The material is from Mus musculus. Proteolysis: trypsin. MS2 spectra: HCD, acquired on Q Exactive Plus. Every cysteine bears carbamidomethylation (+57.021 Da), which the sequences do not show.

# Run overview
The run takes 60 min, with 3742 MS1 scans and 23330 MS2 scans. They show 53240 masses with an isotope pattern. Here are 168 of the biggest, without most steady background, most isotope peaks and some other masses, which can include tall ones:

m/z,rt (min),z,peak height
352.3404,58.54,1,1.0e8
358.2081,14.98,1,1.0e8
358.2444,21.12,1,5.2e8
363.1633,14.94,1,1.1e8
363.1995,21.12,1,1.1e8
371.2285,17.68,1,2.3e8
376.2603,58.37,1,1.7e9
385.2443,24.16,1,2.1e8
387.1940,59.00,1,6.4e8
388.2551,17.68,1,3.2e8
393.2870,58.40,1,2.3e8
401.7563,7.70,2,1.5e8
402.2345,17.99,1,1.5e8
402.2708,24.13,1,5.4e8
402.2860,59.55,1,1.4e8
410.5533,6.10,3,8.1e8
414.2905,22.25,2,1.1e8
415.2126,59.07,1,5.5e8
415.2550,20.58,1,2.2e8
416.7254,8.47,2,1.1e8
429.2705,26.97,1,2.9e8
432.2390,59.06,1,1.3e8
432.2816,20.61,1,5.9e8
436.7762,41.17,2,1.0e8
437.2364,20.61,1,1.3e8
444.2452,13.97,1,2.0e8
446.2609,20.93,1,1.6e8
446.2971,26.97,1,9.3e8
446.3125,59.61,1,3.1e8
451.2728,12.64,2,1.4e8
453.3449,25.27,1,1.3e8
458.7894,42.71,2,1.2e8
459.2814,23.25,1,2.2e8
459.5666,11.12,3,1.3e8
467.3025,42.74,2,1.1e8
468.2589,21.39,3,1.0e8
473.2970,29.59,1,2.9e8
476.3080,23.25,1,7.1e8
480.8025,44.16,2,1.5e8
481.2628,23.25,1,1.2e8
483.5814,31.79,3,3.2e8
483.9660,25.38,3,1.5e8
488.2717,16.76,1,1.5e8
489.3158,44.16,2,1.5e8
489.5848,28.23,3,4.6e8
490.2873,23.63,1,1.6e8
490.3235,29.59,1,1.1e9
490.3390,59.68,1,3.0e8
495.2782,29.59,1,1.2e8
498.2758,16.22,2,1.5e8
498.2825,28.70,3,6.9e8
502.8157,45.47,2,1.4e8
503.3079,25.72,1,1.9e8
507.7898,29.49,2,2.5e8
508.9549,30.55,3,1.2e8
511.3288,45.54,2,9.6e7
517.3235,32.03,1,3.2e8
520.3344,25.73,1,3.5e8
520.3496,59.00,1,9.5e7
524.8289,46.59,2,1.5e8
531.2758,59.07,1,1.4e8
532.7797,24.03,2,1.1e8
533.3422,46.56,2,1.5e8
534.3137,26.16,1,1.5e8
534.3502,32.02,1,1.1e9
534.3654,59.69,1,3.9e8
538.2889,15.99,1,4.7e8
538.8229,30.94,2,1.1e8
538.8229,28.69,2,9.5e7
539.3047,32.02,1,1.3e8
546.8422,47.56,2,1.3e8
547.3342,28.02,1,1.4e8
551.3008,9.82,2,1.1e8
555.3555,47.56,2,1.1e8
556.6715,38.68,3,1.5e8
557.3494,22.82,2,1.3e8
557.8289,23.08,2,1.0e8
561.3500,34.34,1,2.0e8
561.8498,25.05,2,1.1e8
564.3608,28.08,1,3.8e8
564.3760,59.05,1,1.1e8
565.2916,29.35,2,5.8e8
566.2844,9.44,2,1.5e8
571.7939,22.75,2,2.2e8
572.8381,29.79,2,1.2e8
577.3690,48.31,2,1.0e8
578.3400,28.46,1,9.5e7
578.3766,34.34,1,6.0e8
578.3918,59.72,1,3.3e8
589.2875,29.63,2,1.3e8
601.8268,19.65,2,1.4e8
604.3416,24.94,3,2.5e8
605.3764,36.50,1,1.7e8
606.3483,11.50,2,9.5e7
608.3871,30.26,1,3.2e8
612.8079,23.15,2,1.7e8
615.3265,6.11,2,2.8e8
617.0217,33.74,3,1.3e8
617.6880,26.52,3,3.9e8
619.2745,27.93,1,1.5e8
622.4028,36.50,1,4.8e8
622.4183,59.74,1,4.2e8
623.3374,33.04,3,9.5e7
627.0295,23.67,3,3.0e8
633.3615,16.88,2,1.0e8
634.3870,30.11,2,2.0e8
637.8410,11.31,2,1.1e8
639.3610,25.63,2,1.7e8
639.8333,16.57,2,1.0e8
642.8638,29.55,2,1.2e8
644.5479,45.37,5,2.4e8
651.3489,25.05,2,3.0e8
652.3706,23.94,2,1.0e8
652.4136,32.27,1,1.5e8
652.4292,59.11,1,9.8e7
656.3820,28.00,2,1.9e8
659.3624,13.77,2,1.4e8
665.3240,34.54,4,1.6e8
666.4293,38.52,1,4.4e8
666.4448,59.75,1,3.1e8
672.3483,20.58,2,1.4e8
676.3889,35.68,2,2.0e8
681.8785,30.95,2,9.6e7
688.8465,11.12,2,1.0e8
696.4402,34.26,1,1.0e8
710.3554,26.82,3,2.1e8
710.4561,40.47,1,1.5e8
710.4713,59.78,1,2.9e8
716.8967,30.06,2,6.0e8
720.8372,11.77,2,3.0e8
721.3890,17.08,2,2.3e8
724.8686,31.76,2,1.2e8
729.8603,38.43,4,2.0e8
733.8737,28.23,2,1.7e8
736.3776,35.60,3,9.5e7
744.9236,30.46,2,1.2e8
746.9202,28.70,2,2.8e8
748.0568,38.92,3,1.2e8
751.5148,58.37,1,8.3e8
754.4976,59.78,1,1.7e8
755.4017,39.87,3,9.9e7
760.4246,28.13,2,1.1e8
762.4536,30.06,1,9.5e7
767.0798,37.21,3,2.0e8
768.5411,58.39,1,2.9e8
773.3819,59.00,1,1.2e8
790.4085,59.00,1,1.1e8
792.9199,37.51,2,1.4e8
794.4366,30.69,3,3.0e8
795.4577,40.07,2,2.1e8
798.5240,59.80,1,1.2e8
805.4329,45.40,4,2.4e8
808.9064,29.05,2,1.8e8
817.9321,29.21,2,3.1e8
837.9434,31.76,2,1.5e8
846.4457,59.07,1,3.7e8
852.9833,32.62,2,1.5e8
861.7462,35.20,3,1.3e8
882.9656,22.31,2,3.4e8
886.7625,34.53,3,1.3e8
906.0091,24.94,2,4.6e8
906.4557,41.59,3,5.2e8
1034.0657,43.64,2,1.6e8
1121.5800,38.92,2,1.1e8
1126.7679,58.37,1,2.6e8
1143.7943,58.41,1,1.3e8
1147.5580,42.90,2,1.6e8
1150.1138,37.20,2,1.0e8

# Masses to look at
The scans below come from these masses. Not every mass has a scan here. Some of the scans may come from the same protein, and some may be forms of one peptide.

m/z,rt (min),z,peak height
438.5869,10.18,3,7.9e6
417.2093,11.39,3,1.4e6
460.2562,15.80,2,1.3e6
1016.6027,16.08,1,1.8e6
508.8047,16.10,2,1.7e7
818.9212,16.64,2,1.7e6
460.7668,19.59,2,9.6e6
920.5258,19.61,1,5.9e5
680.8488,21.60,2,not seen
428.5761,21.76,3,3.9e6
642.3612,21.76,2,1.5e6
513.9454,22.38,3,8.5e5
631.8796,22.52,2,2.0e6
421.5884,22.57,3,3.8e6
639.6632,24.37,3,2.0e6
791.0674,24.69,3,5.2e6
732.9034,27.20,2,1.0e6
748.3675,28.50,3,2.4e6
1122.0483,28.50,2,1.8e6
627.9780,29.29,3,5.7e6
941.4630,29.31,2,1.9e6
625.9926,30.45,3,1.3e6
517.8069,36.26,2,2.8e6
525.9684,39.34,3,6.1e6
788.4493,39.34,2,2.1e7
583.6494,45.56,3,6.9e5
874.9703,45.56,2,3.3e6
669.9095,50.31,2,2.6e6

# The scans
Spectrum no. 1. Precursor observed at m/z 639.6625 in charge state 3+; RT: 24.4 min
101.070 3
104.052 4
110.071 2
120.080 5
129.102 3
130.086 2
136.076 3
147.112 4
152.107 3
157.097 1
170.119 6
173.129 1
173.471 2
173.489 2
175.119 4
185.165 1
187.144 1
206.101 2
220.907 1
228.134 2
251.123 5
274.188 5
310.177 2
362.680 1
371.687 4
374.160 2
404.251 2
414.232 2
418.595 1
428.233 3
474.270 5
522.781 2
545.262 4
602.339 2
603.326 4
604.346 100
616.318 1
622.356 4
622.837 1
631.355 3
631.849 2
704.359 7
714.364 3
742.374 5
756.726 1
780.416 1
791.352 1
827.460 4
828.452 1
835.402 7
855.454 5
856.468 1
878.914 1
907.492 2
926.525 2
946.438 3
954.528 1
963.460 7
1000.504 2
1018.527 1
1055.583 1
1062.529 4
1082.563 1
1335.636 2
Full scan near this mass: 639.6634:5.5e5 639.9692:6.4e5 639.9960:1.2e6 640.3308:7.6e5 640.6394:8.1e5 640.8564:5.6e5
Explained peaks: 175.119 y1, 274.188 y2, 474.270 y4, 704.359 y6, 835.402 y7, 963.460 y8, 1062.529 y9, 374.160 b3, 742.374 b6, 371.687 b6++, 855.454 b7, 428.233 b7++, 954.528 b8, 946.438 y8-NH3, 362.680 b6-H2O++, 827.460 a7, 926.525 a8, 101.070 immonium Q, 104.052 immonium M
Leading candidate: GCRPGK(+86.04)IVQMTEAEVR
Match probability: 90%

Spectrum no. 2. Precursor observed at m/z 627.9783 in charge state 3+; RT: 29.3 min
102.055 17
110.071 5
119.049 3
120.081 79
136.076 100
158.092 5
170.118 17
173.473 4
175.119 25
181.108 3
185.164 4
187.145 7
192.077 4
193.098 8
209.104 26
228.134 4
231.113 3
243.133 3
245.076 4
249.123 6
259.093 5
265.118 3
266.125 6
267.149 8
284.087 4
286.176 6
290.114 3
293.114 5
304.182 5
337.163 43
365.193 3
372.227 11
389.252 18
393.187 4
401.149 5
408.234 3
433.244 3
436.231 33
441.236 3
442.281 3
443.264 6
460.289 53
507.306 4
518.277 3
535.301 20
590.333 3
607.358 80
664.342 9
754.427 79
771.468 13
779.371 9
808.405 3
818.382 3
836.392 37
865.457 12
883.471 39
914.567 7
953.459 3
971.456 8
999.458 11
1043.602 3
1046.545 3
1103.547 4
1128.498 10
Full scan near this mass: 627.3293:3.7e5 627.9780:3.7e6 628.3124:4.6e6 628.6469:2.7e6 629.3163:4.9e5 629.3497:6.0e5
Explained peaks: 175.119 y1, 389.252 y2, 460.289 y3, 607.358 y4, 304.182 y4++, 754.427 y5, 883.471 y6, 1103.547 y8, 209.104 b2, 337.163 b3, 436.231 b4, 535.301 b5, 664.342 b6, 779.371 b7, 836.392 b8, 999.458 b9, 1128.498 b10, 158.092 y1-NH3, 372.227 y2-NH3, 442.281 y3-H2O, 443.264 y3-NH3, 590.333 y4-NH3, 865.457 y6-H2O, 518.277 b5-NH3, 818.382 b8-H2O, 181.108 a2, 408.234 a4, 507.306 a5, 971.456 a9, 228.134 internal QV, 245.076 internal ED, 265.118 internal YE-CO, 266.125 internal HQ, 286.176 internal AK(+86.04), 293.114 internal YE, 365.193 internal HQV, 433.244 internal FAK(+86.04), 102.055 immonium E, 110.071 immonium H, 120.081 immonium F, 136.076 immonium Y
Leading candidate: AHQVVEDGYEFFAK(+86.04)R
Match probability: 90%

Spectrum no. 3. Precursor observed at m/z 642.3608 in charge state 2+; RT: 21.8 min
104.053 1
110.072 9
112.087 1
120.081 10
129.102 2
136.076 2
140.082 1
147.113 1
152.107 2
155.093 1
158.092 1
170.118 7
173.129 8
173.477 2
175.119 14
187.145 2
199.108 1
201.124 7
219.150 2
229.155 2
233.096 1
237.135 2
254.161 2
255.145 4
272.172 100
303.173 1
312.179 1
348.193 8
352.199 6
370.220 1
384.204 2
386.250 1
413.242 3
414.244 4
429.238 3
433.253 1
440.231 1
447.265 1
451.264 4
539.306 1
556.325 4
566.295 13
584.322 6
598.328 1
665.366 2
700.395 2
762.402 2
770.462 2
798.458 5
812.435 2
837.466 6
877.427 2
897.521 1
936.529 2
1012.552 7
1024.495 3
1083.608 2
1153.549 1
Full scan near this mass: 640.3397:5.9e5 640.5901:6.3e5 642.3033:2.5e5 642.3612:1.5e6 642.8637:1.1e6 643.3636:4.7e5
Explained peaks: 175.119 y1, 272.172 y2, 700.395 y5, 837.466 y6, 936.529 y7, 1083.608 y8, 201.124 b2, 348.193 b3, 447.265 b4, 584.322 b5, 798.458 b6, 897.521 b7, 1012.552 b8, 158.092 y1-NH3, 254.161 y2-H2O, 255.145 y2-NH3, 173.129 a2, 556.325 a5, 770.462 a6, 237.135 internal VH, 352.199 internal HK(+86.04), 384.204 internal FVH, 429.238 internal K(+86.04)VD, 566.295 internal HK(+86.04)VD, 110.072 immonium H, 112.087 immonium R-NH3, 120.081 immonium F
Leading candidate: SLFVHK(+86.04)VDPR
Match probability: 90%

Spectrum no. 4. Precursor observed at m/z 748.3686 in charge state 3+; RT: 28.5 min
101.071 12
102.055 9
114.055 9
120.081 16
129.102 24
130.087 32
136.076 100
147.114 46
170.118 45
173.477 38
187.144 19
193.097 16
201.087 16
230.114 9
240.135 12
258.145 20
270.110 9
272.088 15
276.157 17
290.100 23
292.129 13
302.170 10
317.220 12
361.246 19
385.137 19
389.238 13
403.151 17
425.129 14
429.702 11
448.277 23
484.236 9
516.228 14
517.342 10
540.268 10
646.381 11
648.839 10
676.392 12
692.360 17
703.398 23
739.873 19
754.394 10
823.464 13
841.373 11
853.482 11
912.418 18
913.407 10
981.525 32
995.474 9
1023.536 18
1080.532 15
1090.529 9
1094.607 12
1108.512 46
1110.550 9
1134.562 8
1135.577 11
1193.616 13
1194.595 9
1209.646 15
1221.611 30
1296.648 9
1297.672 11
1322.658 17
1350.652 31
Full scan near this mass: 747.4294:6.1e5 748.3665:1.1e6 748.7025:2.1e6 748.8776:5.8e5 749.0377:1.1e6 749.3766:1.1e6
Explained peaks: 147.114 y1, 361.246 y2, 448.277 y3, 676.392 y5, 823.464 y6, 1023.536 y8, 230.114 b2, 129.102 y1-H2O, 130.087 y1-NH3, 1134.562 y9-NH3, 1296.648 y10-H2O, 648.839 y10-H2O++, 841.373 b8-NH3, 912.418 b9-NH3, 101.071 a1, 292.129 internal GAY, 102.055 immonium E, 120.081 immonium F, 136.076 immonium Y
Leading candidate: QTIENSQGAYQEAFDISK(+86.04)K
Match probability: 40%

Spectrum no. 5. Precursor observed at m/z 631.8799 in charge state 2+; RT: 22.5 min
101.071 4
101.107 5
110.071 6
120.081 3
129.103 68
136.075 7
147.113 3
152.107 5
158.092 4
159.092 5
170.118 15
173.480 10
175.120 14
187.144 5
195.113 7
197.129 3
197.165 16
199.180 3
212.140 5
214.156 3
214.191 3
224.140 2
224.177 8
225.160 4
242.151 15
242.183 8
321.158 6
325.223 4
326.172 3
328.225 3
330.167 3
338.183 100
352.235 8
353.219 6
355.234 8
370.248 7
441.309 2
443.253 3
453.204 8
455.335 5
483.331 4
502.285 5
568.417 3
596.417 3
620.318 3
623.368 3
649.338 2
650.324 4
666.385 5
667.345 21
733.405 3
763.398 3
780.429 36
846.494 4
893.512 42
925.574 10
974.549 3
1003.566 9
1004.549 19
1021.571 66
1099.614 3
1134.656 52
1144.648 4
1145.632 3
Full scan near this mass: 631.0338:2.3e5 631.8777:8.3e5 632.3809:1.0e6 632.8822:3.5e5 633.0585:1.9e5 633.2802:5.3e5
Explained peaks: 175.120 y1, 338.183 y2, 667.345 y4, 780.429 y5, 893.512 y6, 1021.571 y7, 1134.656 y8, 370.248 b3, 483.331 b4, 596.417 b5, 925.574 b7, 158.092 y1-NH3, 321.158 y2-NH3, 649.338 y4-H2O, 763.398 y5-NH3, 1003.566 y7-H2O, 1004.549 y7-NH3, 502.285 y7-H2O++, 224.177 b2-H2O, 225.160 b2-NH3, 352.235 b3-H2O, 353.219 b3-NH3, 101.107 a1, 214.191 a2, 455.335 a4, 568.417 a5, 623.368 precursor-NH3++, 214.156 internal LQ-CO, 242.151 internal LQ, 328.225 internal IK(+86.04), 330.167 internal K(+86.04)D, 355.234 internal LQL, 441.309 internal LIK(+86.04), 443.253 internal IK(+86.04)D, 101.071 immonium Q, 136.075 immonium Y
Leading candidate: KLQLIK(+86.04)DYR
Match probability: 90%

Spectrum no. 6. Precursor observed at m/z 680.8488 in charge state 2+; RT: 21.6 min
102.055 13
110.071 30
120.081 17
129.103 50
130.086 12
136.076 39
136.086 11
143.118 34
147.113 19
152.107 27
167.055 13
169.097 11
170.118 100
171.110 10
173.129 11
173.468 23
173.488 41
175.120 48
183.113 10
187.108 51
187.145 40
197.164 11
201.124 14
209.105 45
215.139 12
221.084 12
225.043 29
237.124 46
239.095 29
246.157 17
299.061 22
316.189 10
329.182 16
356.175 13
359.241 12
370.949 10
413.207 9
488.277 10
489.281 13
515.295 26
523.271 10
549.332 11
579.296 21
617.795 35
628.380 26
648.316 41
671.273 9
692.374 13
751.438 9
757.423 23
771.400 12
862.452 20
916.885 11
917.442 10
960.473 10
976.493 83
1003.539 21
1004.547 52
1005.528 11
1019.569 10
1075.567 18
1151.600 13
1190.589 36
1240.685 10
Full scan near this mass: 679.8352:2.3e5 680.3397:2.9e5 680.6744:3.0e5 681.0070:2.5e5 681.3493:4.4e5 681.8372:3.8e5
Explained peaks: 175.120 y1, 246.157 y2, 359.241 y3, 648.316 y5, 862.452 y6, 976.493 y7, 1075.567 y8, 1190.589 y9, 143.118 a2, 102.055 immonium E
Leading candidate: GLDVNK(+86.04)CEIAR
Match probability: 90%

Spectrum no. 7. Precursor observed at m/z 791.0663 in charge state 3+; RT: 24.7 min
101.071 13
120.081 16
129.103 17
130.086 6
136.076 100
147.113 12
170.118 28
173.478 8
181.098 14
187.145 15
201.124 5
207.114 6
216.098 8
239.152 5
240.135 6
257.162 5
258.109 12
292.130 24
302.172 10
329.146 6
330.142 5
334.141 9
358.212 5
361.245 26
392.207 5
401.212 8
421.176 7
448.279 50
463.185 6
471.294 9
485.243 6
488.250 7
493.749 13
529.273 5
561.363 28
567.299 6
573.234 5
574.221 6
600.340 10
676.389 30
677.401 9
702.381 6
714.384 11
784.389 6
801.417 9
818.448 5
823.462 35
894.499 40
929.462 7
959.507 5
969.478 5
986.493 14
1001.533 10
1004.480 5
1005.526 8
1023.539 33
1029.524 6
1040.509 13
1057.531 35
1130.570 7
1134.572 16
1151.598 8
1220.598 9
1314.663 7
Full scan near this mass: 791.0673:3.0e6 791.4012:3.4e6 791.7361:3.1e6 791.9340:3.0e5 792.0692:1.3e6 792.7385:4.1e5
Explained peaks: 147.113 y1, 361.245 y2, 448.279 y3, 561.363 y4, 676.389 y5, 823.462 y6, 894.499 y7, 1023.539 y8, 1151.598 y9, 1314.663 y10, 257.162 b2, 358.212 b3, 471.294 b4, 600.340 b5, 714.384 b6, 801.417 b7, 401.212 b7++, 929.462 b8, 986.493 b9, 493.749 b9++, 1057.531 b10, 529.273 b10++, 1220.598 b11, 129.103 y1-H2O, 130.086 y1-NH3, 1005.526 y8-H2O, 1134.572 y9-NH3, 567.299 y9-H2O++, 239.152 b2-H2O, 240.135 b2-NH3, 784.389 b7-NH3, 392.207 b7-H2O++, 969.478 b9-NH3, 485.243 b9-NH3++, 1040.509 b10-NH3, 201.124 internal IS, 216.098 internal SQ, 258.109 internal QE, 292.130 internal YQ, 302.172 internal SK(+86.04), 329.146 internal QEA, 330.142 internal NSQ, 334.141 internal AFD, 421.176 internal YQE, 463.185 internal EAFD, 101.071 immonium Q, 120.081 immonium F, 136.076 immonium Y
Leading candidate: KQTIENSQGAYQEAFDISK(+86.04)K
Match probability: 90%

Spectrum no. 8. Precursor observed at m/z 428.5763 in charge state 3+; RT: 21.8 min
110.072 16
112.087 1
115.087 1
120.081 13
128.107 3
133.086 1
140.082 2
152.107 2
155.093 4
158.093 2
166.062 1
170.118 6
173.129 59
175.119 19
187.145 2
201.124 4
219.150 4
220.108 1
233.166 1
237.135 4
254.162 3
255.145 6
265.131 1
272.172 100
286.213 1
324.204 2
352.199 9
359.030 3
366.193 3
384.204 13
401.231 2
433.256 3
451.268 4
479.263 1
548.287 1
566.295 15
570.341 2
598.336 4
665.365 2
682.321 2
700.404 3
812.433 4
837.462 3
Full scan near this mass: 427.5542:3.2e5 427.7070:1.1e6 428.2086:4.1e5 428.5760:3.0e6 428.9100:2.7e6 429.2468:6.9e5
The same neutral mass as scan 3, in a different charge state and at about the same time. Recurring here: that scan's b2, y1, y2, y5 and y6.
Explained peaks: 175.119 y1, 272.172 y2, 700.404 y5, 837.462 y6, 201.124 b2, 158.093 y1-NH3, 254.162 y2-H2O, 255.145 y2-NH3, 173.129 a2, 237.135 internal VH, 324.204 internal HK(+86.04)-CO, 352.199 internal HK(+86.04), 384.204 internal FVH, 451.268 internal VHK(+86.04), 566.295 internal HK(+86.04)VD, 598.336 internal FVHK(+86.04), 110.072 immonium H, 112.087 immonium R-NH3, 120.081 immonium F
Leading candidate: SLFVHK(+86.04)VDPR
Match probability: 90%

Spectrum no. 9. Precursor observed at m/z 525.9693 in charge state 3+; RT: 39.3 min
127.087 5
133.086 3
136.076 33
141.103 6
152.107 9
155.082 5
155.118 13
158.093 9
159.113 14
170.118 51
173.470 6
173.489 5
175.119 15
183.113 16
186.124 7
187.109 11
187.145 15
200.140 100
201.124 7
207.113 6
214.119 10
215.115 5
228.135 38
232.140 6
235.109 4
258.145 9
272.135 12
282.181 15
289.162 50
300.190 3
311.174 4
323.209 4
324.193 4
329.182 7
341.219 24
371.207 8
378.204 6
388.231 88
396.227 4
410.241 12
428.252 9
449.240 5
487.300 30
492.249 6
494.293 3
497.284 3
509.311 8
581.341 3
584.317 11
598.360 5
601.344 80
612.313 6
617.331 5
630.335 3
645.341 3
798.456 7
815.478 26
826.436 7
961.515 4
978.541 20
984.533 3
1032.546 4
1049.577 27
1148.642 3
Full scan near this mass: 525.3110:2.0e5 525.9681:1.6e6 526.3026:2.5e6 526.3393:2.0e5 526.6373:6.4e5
Explained peaks: 175.119 y1, 232.140 y2, 289.162 y3, 388.231 y4, 487.300 y5, 601.344 y6, 815.478 y7, 978.541 y8, 1049.577 y9, 1148.642 y10, 228.135 b2, 341.219 b3, 428.252 b4, 598.360 b6, 158.093 y1-NH3, 215.115 y2-NH3, 272.135 y3-NH3, 371.207 y4-NH3, 584.317 y6-NH3, 798.456 y7-NH3, 961.515 y8-NH3, 1032.546 y9-NH3, 323.209 b3-H2O, 324.193 b3-NH3, 410.241 b4-H2O, 509.311 b5-H2O, 200.140 a2, 159.113 internal SV-CO, 183.113 internal LS-H2O, 186.124 internal NV-CO, 187.109 internal SV, 201.124 internal LS, 207.113 internal AY-CO, 214.119 internal NV, 235.109 internal AY, 258.145 internal SVA, 282.181 internal LSV-H2O, 300.190 internal LSV, 329.182 internal K(+86.04)N, 378.204 internal YK(+86.04), 449.240 internal AYK(+86.04), 492.249 internal YK(+86.04)N, 136.076 immonium Y
Leading candidate: NLLSVAYK(+86.04)NVVGGR
Match probability: 90%

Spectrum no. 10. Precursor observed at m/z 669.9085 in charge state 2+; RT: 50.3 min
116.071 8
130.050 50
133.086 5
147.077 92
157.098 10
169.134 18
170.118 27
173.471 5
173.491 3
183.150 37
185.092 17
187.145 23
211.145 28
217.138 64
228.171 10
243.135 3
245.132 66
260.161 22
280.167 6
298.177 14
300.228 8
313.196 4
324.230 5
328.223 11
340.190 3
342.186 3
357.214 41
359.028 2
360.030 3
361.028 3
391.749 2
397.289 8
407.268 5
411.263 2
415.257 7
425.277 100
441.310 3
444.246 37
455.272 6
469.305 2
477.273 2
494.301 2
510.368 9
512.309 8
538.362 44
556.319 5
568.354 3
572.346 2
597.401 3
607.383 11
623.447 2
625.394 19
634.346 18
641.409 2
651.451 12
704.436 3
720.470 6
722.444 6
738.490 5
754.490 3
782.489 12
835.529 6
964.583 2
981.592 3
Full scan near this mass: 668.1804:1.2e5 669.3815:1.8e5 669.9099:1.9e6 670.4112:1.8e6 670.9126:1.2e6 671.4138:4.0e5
Explained peaks: 147.077 y1, 260.161 y2, 357.214 y3, 444.246 y4, 981.592 y8, 245.132 b2, 455.272 b4, 568.354 b5, 782.489 b6, 391.749 b6++, 130.050 y1-NH3, 243.135 y2-NH3, 340.190 y3-NH3, 217.138 a2, 754.490 a6, 157.098 internal SP-CO, 183.150 internal IP-CO, 185.092 internal SP, 211.145 internal IP, 280.167 internal ISP-H2O, 298.177 internal ISP, 300.228 internal LK(+86.04)-CO, 324.230 internal IPL, 328.223 internal LK(+86.04), 342.186 internal MIP, 411.263 internal ISPL, 415.257 internal K(+86.04)IS, 425.277 internal PLK(+86.04), 441.310 internal LK(+86.04)I, 512.309 internal K(+86.04)ISP, 538.362 internal IPLK(+86.04), 625.394 internal PLK(+86.04)IS, 722.444 internal PLK(+86.04)ISP
Leading candidate: IMIPLK(+86.04)ISPLQ
Match probability: 90%

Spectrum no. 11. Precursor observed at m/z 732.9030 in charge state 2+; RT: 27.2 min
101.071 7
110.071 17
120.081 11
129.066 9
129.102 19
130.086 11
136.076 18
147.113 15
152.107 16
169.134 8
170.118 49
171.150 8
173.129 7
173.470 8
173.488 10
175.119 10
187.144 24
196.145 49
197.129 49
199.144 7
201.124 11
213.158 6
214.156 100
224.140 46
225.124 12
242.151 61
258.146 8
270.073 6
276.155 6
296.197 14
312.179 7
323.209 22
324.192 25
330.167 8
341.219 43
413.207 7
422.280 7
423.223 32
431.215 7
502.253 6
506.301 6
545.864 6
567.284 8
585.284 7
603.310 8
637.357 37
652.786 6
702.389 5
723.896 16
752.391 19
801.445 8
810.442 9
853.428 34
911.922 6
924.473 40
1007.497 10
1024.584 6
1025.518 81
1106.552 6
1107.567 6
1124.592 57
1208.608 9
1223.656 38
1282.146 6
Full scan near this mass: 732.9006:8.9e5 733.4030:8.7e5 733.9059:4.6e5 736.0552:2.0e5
Explained peaks: 147.113 y1, 276.155 y2, 423.223 y3, 637.357 y4, 752.391 y5, 853.428 y6, 924.473 y7, 1025.518 y8, 1124.592 y9, 1223.656 y10, 242.151 b2, 341.219 b3, 129.102 y1-H2O, 130.086 y1-NH3, 258.146 y2-H2O, 1007.497 y8-H2O, 1107.567 y9-NH3, 224.140 b2-H2O, 225.124 b2-NH3, 323.209 b3-H2O, 324.192 b3-NH3, 422.280 b4-H2O, 810.442 b8-H2O, 1024.584 b9-H2O, 101.071 a1, 214.156 a2, 723.896 precursor-H2O++, 171.150 internal VV-CO, 173.129 internal VT-CO, 199.144 internal VV, 201.124 internal VT, 213.158 internal LV, 330.167 internal DK(+86.04), 413.207 internal TDK(+86.04)-H2O, 431.215 internal TDK(+86.04), 502.253 internal ATDK(+86.04), 120.081 immonium F
Leading candidate: QLVVTATDK(+86.04)FEK
Match probability: 90%

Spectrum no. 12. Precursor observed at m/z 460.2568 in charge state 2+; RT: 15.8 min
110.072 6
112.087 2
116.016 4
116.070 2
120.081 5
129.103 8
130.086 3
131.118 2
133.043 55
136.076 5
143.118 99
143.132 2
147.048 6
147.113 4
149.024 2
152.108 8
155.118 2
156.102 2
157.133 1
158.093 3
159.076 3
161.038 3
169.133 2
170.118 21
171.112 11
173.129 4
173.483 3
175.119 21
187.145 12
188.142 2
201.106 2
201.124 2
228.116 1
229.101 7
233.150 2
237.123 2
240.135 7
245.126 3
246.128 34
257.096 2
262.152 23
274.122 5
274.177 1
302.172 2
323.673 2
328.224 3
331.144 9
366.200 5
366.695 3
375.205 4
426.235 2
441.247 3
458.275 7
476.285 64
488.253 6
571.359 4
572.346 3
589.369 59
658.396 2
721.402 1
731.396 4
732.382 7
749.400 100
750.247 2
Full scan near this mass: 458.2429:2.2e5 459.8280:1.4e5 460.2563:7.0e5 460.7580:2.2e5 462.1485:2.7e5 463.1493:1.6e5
Explained peaks: 175.119 y1, 262.152 y2, 476.285 y3, 589.369 y4, 749.400 y5, 375.205 y5++, 171.112 b2, 331.144 b3, 158.093 y1-NH3, 245.126 y2-NH3, 458.275 y3-H2O, 571.359 y4-H2O, 572.346 y4-NH3, 731.396 y5-H2O, 366.200 y5-H2O++, 143.118 a2, 246.128 internal LC-CO, 274.122 internal LC, 274.177 internal K(+86.04)S-CO, 302.172 internal K(+86.04)S, 328.224 internal LK(+86.04), 488.253 internal CLK(+86.04), 112.087 immonium R-NH3, 133.043 immonium C(cam)
Leading candidate: GLCLK(+86.04)SR
Match probability: 45%
Other possibilities: GLCIK(+86.04)SR - 45%

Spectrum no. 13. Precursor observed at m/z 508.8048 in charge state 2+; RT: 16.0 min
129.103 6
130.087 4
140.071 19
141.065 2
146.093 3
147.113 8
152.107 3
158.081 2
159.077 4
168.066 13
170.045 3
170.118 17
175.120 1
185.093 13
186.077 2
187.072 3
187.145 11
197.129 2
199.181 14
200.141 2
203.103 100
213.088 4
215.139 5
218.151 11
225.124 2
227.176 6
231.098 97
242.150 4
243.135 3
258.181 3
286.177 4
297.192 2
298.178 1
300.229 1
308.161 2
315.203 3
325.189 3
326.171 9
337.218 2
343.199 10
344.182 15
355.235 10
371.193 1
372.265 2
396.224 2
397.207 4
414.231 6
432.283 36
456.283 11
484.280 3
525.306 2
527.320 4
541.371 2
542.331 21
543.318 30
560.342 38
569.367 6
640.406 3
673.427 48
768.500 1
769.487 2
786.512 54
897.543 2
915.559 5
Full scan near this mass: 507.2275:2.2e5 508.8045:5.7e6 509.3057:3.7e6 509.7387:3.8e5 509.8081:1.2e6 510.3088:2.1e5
Explained peaks: 147.113 y1, 218.151 y2, 432.283 y3, 560.342 y4, 673.427 y5, 337.218 y5++, 786.512 y6, 915.559 y7, 231.098 b2, 344.182 b3, 129.103 y1-H2O, 130.087 y1-NH3, 200.141 y2-H2O, 542.331 y4-H2O, 543.318 y4-NH3, 769.487 y6-NH3, 897.543 y7-H2O, 213.088 b2-H2O, 326.171 b3-H2O, 203.103 a2, 199.181 internal LI-CO, 215.139 internal EL-CO, 225.124 internal EL-H2O, 227.176 internal LI, 242.150 internal IQ, 243.135 internal EL, 258.181 internal K(+86.04)A-CO, 286.177 internal K(+86.04)A, 315.203 internal QK(+86.04)-CO, 343.199 internal QK(+86.04), 355.235 internal LIQ, 456.283 internal IQK(+86.04), 484.280 internal ELIQ, 527.320 internal IQK(+86.04)A, 569.367 internal LIQK(+86.04)
Leading candidate: TELIQK(+86.04)AK
Match probability: 90%

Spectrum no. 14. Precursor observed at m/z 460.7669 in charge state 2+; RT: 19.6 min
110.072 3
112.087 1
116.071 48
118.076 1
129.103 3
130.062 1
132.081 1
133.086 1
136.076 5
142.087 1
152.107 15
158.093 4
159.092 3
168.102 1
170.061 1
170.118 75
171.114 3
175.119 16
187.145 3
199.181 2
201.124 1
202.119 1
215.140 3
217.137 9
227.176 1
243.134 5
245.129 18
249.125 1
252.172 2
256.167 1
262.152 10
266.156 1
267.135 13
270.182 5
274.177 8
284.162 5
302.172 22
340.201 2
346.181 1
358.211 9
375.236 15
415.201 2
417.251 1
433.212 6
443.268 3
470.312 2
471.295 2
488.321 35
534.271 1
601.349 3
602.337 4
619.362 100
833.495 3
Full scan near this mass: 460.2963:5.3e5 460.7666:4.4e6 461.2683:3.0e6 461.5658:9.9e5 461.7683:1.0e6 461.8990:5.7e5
Explained peaks: 175.119 y1, 262.152 y2, 375.236 y3, 488.321 y4, 619.362 y5, 833.495 y6, 417.251 y6++, 302.172 b2, 433.212 b3, 158.093 y1-NH3, 358.211 y3-NH3, 470.312 y4-H2O, 471.295 y4-NH3, 601.349 y5-H2O, 602.337 y5-NH3, 284.162 b2-H2O, 415.201 b3-H2O, 274.177 a2, 199.181 internal LL-CO, 201.124 internal LS, 227.176 internal LL, 346.181 internal K(+86.04)M, 112.087 immonium R-NH3
Leading candidate: SK(+86.04)MLLSR
Match probability: 90%

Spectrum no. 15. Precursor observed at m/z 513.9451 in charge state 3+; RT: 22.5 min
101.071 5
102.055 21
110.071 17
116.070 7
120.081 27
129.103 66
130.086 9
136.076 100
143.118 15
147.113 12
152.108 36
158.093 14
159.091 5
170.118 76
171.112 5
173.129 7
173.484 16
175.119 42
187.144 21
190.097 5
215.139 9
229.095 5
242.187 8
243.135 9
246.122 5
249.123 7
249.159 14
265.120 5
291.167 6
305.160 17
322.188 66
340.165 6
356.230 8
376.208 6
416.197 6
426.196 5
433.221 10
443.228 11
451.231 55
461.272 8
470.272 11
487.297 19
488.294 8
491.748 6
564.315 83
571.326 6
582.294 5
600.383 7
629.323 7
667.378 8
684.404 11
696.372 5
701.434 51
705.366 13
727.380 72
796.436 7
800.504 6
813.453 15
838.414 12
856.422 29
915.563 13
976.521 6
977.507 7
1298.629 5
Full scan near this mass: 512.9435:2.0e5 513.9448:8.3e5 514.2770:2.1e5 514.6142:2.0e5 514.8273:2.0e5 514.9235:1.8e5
Explained peaks: 175.119 y1, 322.188 y2, 451.231 y3, 564.315 y4, 727.380 y5, 856.422 y6, 1298.629 y9, 242.187 b2, 356.230 b3, 470.272 b4, 684.404 b5, 813.453 b6, 158.093 y1-NH3, 305.160 y2-NH3, 433.221 y3-H2O, 838.414 y6-H2O, 667.378 b5-NH3, 215.139 internal LE-CO, 229.095 internal NN, 243.135 internal LE, 443.228 internal NNK(+86.04), 102.055 immonium E, 120.081 immonium F, 136.076 immonium Y
Leading candidate: LKNNK(+86.04)EYLEFR
Match probability: 90%

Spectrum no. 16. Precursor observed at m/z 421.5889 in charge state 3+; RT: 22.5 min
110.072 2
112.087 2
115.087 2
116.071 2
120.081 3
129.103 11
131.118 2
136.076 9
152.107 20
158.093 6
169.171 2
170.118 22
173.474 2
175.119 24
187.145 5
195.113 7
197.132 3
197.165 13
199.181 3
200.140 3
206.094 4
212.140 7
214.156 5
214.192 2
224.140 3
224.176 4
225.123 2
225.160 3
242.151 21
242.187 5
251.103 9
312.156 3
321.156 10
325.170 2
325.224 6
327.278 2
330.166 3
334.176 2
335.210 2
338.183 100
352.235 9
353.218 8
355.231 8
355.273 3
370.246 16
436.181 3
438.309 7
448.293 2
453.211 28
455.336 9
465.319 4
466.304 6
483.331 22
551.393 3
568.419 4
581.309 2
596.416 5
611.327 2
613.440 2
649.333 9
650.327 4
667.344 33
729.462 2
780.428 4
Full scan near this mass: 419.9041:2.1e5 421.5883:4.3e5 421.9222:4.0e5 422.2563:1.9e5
Same neutral mass as scan 5, in a different charge state and at about the same time. The peaks in common include scan 5's b3, b4, b5, y1, y2, y4 and y5.
Explained peaks: 175.119 y1, 338.183 y2, 453.211 y3, 667.344 y4, 334.176 y4++, 780.428 y5, 242.187 b2, 370.246 b3, 483.331 b4, 596.416 b5, 158.093 y1-NH3, 321.156 y2-NH3, 436.181 y3-NH3, 649.333 y4-H2O, 325.170 y4-H2O++, 224.176 b2-H2O, 225.160 b2-NH3, 352.235 b3-H2O, 353.218 b3-NH3, 465.319 b4-H2O, 466.304 b4-NH3, 214.192 a2, 455.336 a4, 568.419 a5, 214.156 internal LQ-CO, 242.151 internal LQ, 330.166 internal K(+86.04)D, 112.087 immonium R-NH3, 136.076 immonium Y
Leading candidate: KLQLIK(+86.04)DYR
Match probability: 90%

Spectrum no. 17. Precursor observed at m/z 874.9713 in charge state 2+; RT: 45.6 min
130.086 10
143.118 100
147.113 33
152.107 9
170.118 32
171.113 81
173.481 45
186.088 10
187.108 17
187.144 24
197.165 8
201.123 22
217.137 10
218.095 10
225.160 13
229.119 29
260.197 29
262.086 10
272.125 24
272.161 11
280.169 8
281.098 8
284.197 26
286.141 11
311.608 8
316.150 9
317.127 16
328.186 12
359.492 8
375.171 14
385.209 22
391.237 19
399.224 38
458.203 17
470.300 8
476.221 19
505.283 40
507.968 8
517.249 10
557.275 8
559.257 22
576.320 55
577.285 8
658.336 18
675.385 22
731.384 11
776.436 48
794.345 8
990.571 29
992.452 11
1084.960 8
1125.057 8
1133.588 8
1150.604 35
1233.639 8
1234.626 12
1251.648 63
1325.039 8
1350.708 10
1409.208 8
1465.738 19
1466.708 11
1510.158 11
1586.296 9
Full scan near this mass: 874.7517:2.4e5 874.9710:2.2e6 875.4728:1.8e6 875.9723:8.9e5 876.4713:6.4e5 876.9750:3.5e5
Explained peaks: 147.113 y1, 260.197 y2, 391.237 y3, 505.283 y4, 576.320 y5, 675.385 y6, 776.436 y7, 990.571 y8, 1150.604 y9, 1251.648 y10, 1350.708 y11, 1465.738 y12, 171.113 b2, 284.197 b3, 399.224 b4, 130.086 y1-NH3, 1233.639 y10-H2O, 1234.626 y10-NH3, 143.118 a2, 186.088 internal AN, 201.123 internal VT, 229.119 internal LD, 262.086 internal TC, 272.161 internal TVA, 316.150 internal DVT, 317.127 internal ANM, 328.186 internal LDV, 375.171 internal CK(+86.04), 476.221 internal TCK(+86.04)
Leading candidate: GLLDVTCK(+86.04)TVANMIK
Match probability: 90%

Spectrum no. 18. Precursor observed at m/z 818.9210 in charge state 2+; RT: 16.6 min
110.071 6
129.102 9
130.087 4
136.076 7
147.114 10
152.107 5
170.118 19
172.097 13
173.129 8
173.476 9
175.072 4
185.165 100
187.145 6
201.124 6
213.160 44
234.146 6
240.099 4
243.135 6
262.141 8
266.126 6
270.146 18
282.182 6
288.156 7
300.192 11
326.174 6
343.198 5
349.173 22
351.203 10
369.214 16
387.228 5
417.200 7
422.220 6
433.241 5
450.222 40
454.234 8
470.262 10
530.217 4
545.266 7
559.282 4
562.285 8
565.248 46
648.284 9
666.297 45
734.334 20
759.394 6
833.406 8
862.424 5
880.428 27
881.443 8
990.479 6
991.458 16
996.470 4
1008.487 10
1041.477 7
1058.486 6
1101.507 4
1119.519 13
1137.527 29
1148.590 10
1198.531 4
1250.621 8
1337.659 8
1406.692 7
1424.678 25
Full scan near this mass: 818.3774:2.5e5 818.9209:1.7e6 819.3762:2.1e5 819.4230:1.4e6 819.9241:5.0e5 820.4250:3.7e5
Explained peaks: 147.114 y1, 262.141 y2, 349.173 y3, 450.222 y4, 565.248 y5, 666.297 y6, 880.428 y7, 1008.487 y8, 1137.527 y9, 1250.621 y10, 1337.659 y11, 1424.678 y12, 213.160 b2, 300.192 b3, 387.228 b4, 129.102 y1-H2O, 130.087 y1-NH3, 648.284 y6-H2O, 862.424 y7-H2O, 990.479 y8-H2O, 991.458 y8-NH3, 1119.519 y9-H2O, 282.182 b3-H2O, 369.214 b4-H2O, 185.165 a2, 173.129 internal IS-CO, 175.072 internal SS, 201.124 internal IS, 243.135 internal IE, 270.146 internal ISS-H2O, 288.156 internal ISS, 343.198 internal QK(+86.04), 417.200 internal SSIE
Leading candidate: VISSIEQK(+86.04)TDTSDK
Match probability: 90%

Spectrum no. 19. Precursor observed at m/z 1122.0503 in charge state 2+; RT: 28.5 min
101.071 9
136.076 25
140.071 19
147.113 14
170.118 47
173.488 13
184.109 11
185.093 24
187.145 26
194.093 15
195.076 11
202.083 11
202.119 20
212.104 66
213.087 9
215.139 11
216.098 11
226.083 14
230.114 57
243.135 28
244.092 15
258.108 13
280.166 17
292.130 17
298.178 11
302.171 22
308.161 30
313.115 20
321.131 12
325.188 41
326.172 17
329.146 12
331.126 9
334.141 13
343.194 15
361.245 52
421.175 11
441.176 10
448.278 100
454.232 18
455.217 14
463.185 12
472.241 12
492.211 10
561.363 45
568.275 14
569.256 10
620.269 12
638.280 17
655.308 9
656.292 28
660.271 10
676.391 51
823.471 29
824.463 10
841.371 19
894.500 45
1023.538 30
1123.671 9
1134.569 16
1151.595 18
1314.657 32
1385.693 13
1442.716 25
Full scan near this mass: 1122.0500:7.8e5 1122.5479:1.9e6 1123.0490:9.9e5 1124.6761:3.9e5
Against scan 7, this peptide measures about 128.09 Da lighter. Shared peaks include that scan's y2, y3, y4, y5, y7, y8, y9 and y10. Shifted by that mass: that scan's b3 to 230.114 (b2 here), b4 to 343.194 (b3 here), b5 to 472.241 (b4 here).
Explained peaks: 147.113 y1, 361.245 y2, 448.278 y3, 561.363 y4, 676.391 y5, 894.500 y7, 1023.538 y8, 1151.595 y9, 1314.657 y10, 1385.693 y11, 1442.716 y12, 230.114 b2, 343.194 b3, 472.241 b4, 1134.569 y9-NH3, 212.104 b2-H2O, 213.087 b2-NH3, 325.188 b3-H2O, 326.172 b3-NH3, 454.232 b4-H2O, 455.217 b4-NH3, 568.275 b5-H2O, 569.256 b5-NH3, 655.308 b6-H2O, 656.292 b6-NH3, 841.371 b8-NH3, 101.071 a1, 202.119 a2, 187.145 internal TI-CO, 202.083 internal NS, 215.139 internal TI, 216.098 internal SQ, 226.083 internal EN-H2O, 243.135 internal IE, 244.092 internal EN, 258.108 internal QE, 292.130 internal YQ, 302.171 internal SK(+86.04), 313.115 internal ENS-H2O, 329.146 internal QEA, 331.126 internal ENS, 334.141 internal AFD, 421.175 internal YQE, 463.185 internal EAFD, 492.211 internal AYQE, 136.076 immonium Y
Leading candidate: QTIENSQGAYQEAFDISK(+86.04)K
Match probability: 85%
Other possibilities: QTIENSQGAYQEAFDISKK(+86.04) - 5%

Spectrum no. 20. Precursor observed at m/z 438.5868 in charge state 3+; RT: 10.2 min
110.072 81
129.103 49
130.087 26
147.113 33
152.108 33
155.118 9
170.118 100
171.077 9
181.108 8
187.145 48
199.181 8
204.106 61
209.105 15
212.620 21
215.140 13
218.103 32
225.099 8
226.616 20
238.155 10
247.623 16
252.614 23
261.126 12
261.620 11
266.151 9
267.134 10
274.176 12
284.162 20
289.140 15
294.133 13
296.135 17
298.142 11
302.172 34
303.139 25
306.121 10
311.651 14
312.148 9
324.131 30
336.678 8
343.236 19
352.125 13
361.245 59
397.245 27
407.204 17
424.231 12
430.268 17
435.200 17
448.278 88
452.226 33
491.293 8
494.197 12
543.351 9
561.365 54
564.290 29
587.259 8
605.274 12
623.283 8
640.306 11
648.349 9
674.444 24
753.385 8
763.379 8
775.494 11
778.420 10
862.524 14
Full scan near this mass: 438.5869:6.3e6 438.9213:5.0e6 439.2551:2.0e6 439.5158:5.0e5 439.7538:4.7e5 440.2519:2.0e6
Explained peaks: 147.113 y1, 361.245 y2, 448.278 y3, 561.365 y4, 674.444 y5, 775.494 y6, 862.524 y7, 452.226 b4, 226.616 b4++, 640.306 b6, 753.385 b7, 129.103 y1-H2O, 130.087 y1-NH3, 343.236 y2-H2O, 430.268 y3-H2O, 543.351 y4-H2O, 491.293 y8-H2O++, 298.142 b3-NH3, 435.200 b4-NH3, 218.103 b4-NH3++, 261.126 b5-H2O++, 261.620 b5-NH3++, 623.283 b6-NH3, 311.651 b6-H2O++, 424.231 a4, 181.108 internal AH-CO, 187.145 internal TL-CO, 209.105 internal AH, 215.140 internal TL, 225.099 internal HS, 274.176 internal SK(+86.04)-CO, 284.162 internal SK(+86.04)-H2O, 296.135 internal AHS, 302.172 internal SK(+86.04), 324.131 internal DAH, 110.072 immonium H
Leading candidate: KDAHSTLLSK(+86.04)K
Match probability: 90%

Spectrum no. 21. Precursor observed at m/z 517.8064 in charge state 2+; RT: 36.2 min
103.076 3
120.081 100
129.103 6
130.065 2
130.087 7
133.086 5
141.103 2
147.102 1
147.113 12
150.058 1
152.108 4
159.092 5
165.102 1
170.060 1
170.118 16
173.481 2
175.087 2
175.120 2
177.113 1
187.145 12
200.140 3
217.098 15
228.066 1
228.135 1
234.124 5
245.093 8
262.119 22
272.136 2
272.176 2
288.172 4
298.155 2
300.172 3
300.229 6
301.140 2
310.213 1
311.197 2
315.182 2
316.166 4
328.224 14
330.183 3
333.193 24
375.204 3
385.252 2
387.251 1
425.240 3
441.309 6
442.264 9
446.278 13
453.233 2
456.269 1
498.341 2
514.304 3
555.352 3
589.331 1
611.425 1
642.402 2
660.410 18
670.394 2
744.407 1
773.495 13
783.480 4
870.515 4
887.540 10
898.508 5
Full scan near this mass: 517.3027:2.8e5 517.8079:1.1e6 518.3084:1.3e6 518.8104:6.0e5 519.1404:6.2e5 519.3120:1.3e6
Explained peaks: 147.113 y1, 333.193 y2, 446.278 y3, 660.410 y4, 773.495 y5, 387.251 y5++, 887.540 y6, 262.119 b2, 375.204 b3, 589.331 b4, 129.103 y1-H2O, 130.087 y1-NH3, 315.182 y2-H2O, 316.166 y2-NH3, 642.402 y4-H2O, 870.515 y6-NH3, 245.093 b2-NH3, 234.124 a2, 200.140 internal NI-CO, 228.135 internal NI, 272.176 internal LW-CO, 300.172 internal LW, 300.229 internal IK(+86.04)-CO, 328.224 internal IK(+86.04), 441.309 internal IK(+86.04)L, 514.304 internal K(+86.04)LW, 555.352 internal NIK(+86.04)L, 120.081 immonium F, 159.092 immonium W
Leading candidate: FNIK(+86.04)LWK
Match probability: 90%

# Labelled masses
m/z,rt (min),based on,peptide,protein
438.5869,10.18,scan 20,KDAHSTLLSK(+86.04)K,Nipsnap1
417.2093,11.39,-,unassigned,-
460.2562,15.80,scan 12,GLCLK(+86.04)SR (I or L uncertain),Ppp1cb (or a close relative)
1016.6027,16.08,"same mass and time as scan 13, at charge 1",TELIQK(+86.04)AK,Ywhaq
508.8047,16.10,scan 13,TELIQK(+86.04)AK,Ywhaq
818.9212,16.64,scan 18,VISSIEQK(+86.04)TDTSDK,Ywhaq
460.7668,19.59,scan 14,SK(+86.04)MLLSR,Nipsnap1
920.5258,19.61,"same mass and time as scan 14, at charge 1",SK(+86.04)MLLSR,Nipsnap1
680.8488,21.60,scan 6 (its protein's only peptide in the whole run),GLDVNK(+86.04)CEIAR,Coro1c (rests on one peptide)
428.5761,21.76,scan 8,SLFVHK(+86.04)VDPR,Nipsnap1
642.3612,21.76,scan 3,SLFVHK(+86.04)VDPR,Nipsnap1
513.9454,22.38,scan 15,LKNNK(+86.04)EYLEFR,Nipsnap1
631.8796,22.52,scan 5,KLQLIK(+86.04)DYR,Ywhaq
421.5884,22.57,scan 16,KLQLIK(+86.04)DYR,Ywhaq
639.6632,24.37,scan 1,GCRPGK(+86.04)IVQMTEAEVR,Ppp1cb
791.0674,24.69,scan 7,KQTIENSQGAYQEAFDISK(+86.04)K,Ywhaq
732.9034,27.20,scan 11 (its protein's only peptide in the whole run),QLVVTATDK(+86.04)FEK,Arhgap5 (rests on one peptide)
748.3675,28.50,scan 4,QTIENSQGAYQEAFDISK(+86.04)K (only a guess),"Ywhaq, if the peptide is right"
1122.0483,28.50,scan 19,QTIENSQGAYQEAFDISK(+86.04)K (site uncertain),Ywhaq
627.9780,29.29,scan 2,AHQVVEDGYEFFAK(+86.04)R,Ppp1cb (or a close relative)
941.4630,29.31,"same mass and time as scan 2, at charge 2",AHQVVEDGYEFFAK(+86.04)R,Ppp1cb (or a close relative)
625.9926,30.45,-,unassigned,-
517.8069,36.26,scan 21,FNIK(+86.04)LWK,Ppp1cb (or a close relative)
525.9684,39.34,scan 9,NLLSVAYK(+86.04)NVVGGR,Ywhaq
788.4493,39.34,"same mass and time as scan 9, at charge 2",NLLSVAYK(+86.04)NVVGGR,Ywhaq
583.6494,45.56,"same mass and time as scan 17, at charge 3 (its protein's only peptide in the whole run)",GLLDVTCK(+86.04)TVANMIK,Skp1 (rests on one peptide)
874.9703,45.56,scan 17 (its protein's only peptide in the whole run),GLLDVTCK(+86.04)TVANMIK,Skp1 (rests on one peptide)
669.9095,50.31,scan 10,IMIPLK(+86.04)ISPLQ,Nipsnap1

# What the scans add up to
- Scans 1, 2, 12 and 21: 4 peptides of Serine/threonine-protein phosphatase PP1-beta catalytic subunit (Ppp1cb, P62141). These scans cover residues 20-42, 143-149 and 246-260 of its 327 residues. 3 of the peptides could also come from a close relative.
- Scans 3, 8, 10, 14, 15 and 20: 5 peptides of Protein NipSnap homolog 1 (Nipsnap1, O55125). These scans cover residues 46-66, 142-152, 156-162 and 274-284 of its 284 residues.
- Scans 5, 7, 9, 13, 16, 18 and 19: 6 peptides of 14-3-3 protein theta (Ywhaq, P68254). These scans cover residues 4-11, 42-55, 61-83 and 139-158 of its 245 residues. Scan 4 may belong here too.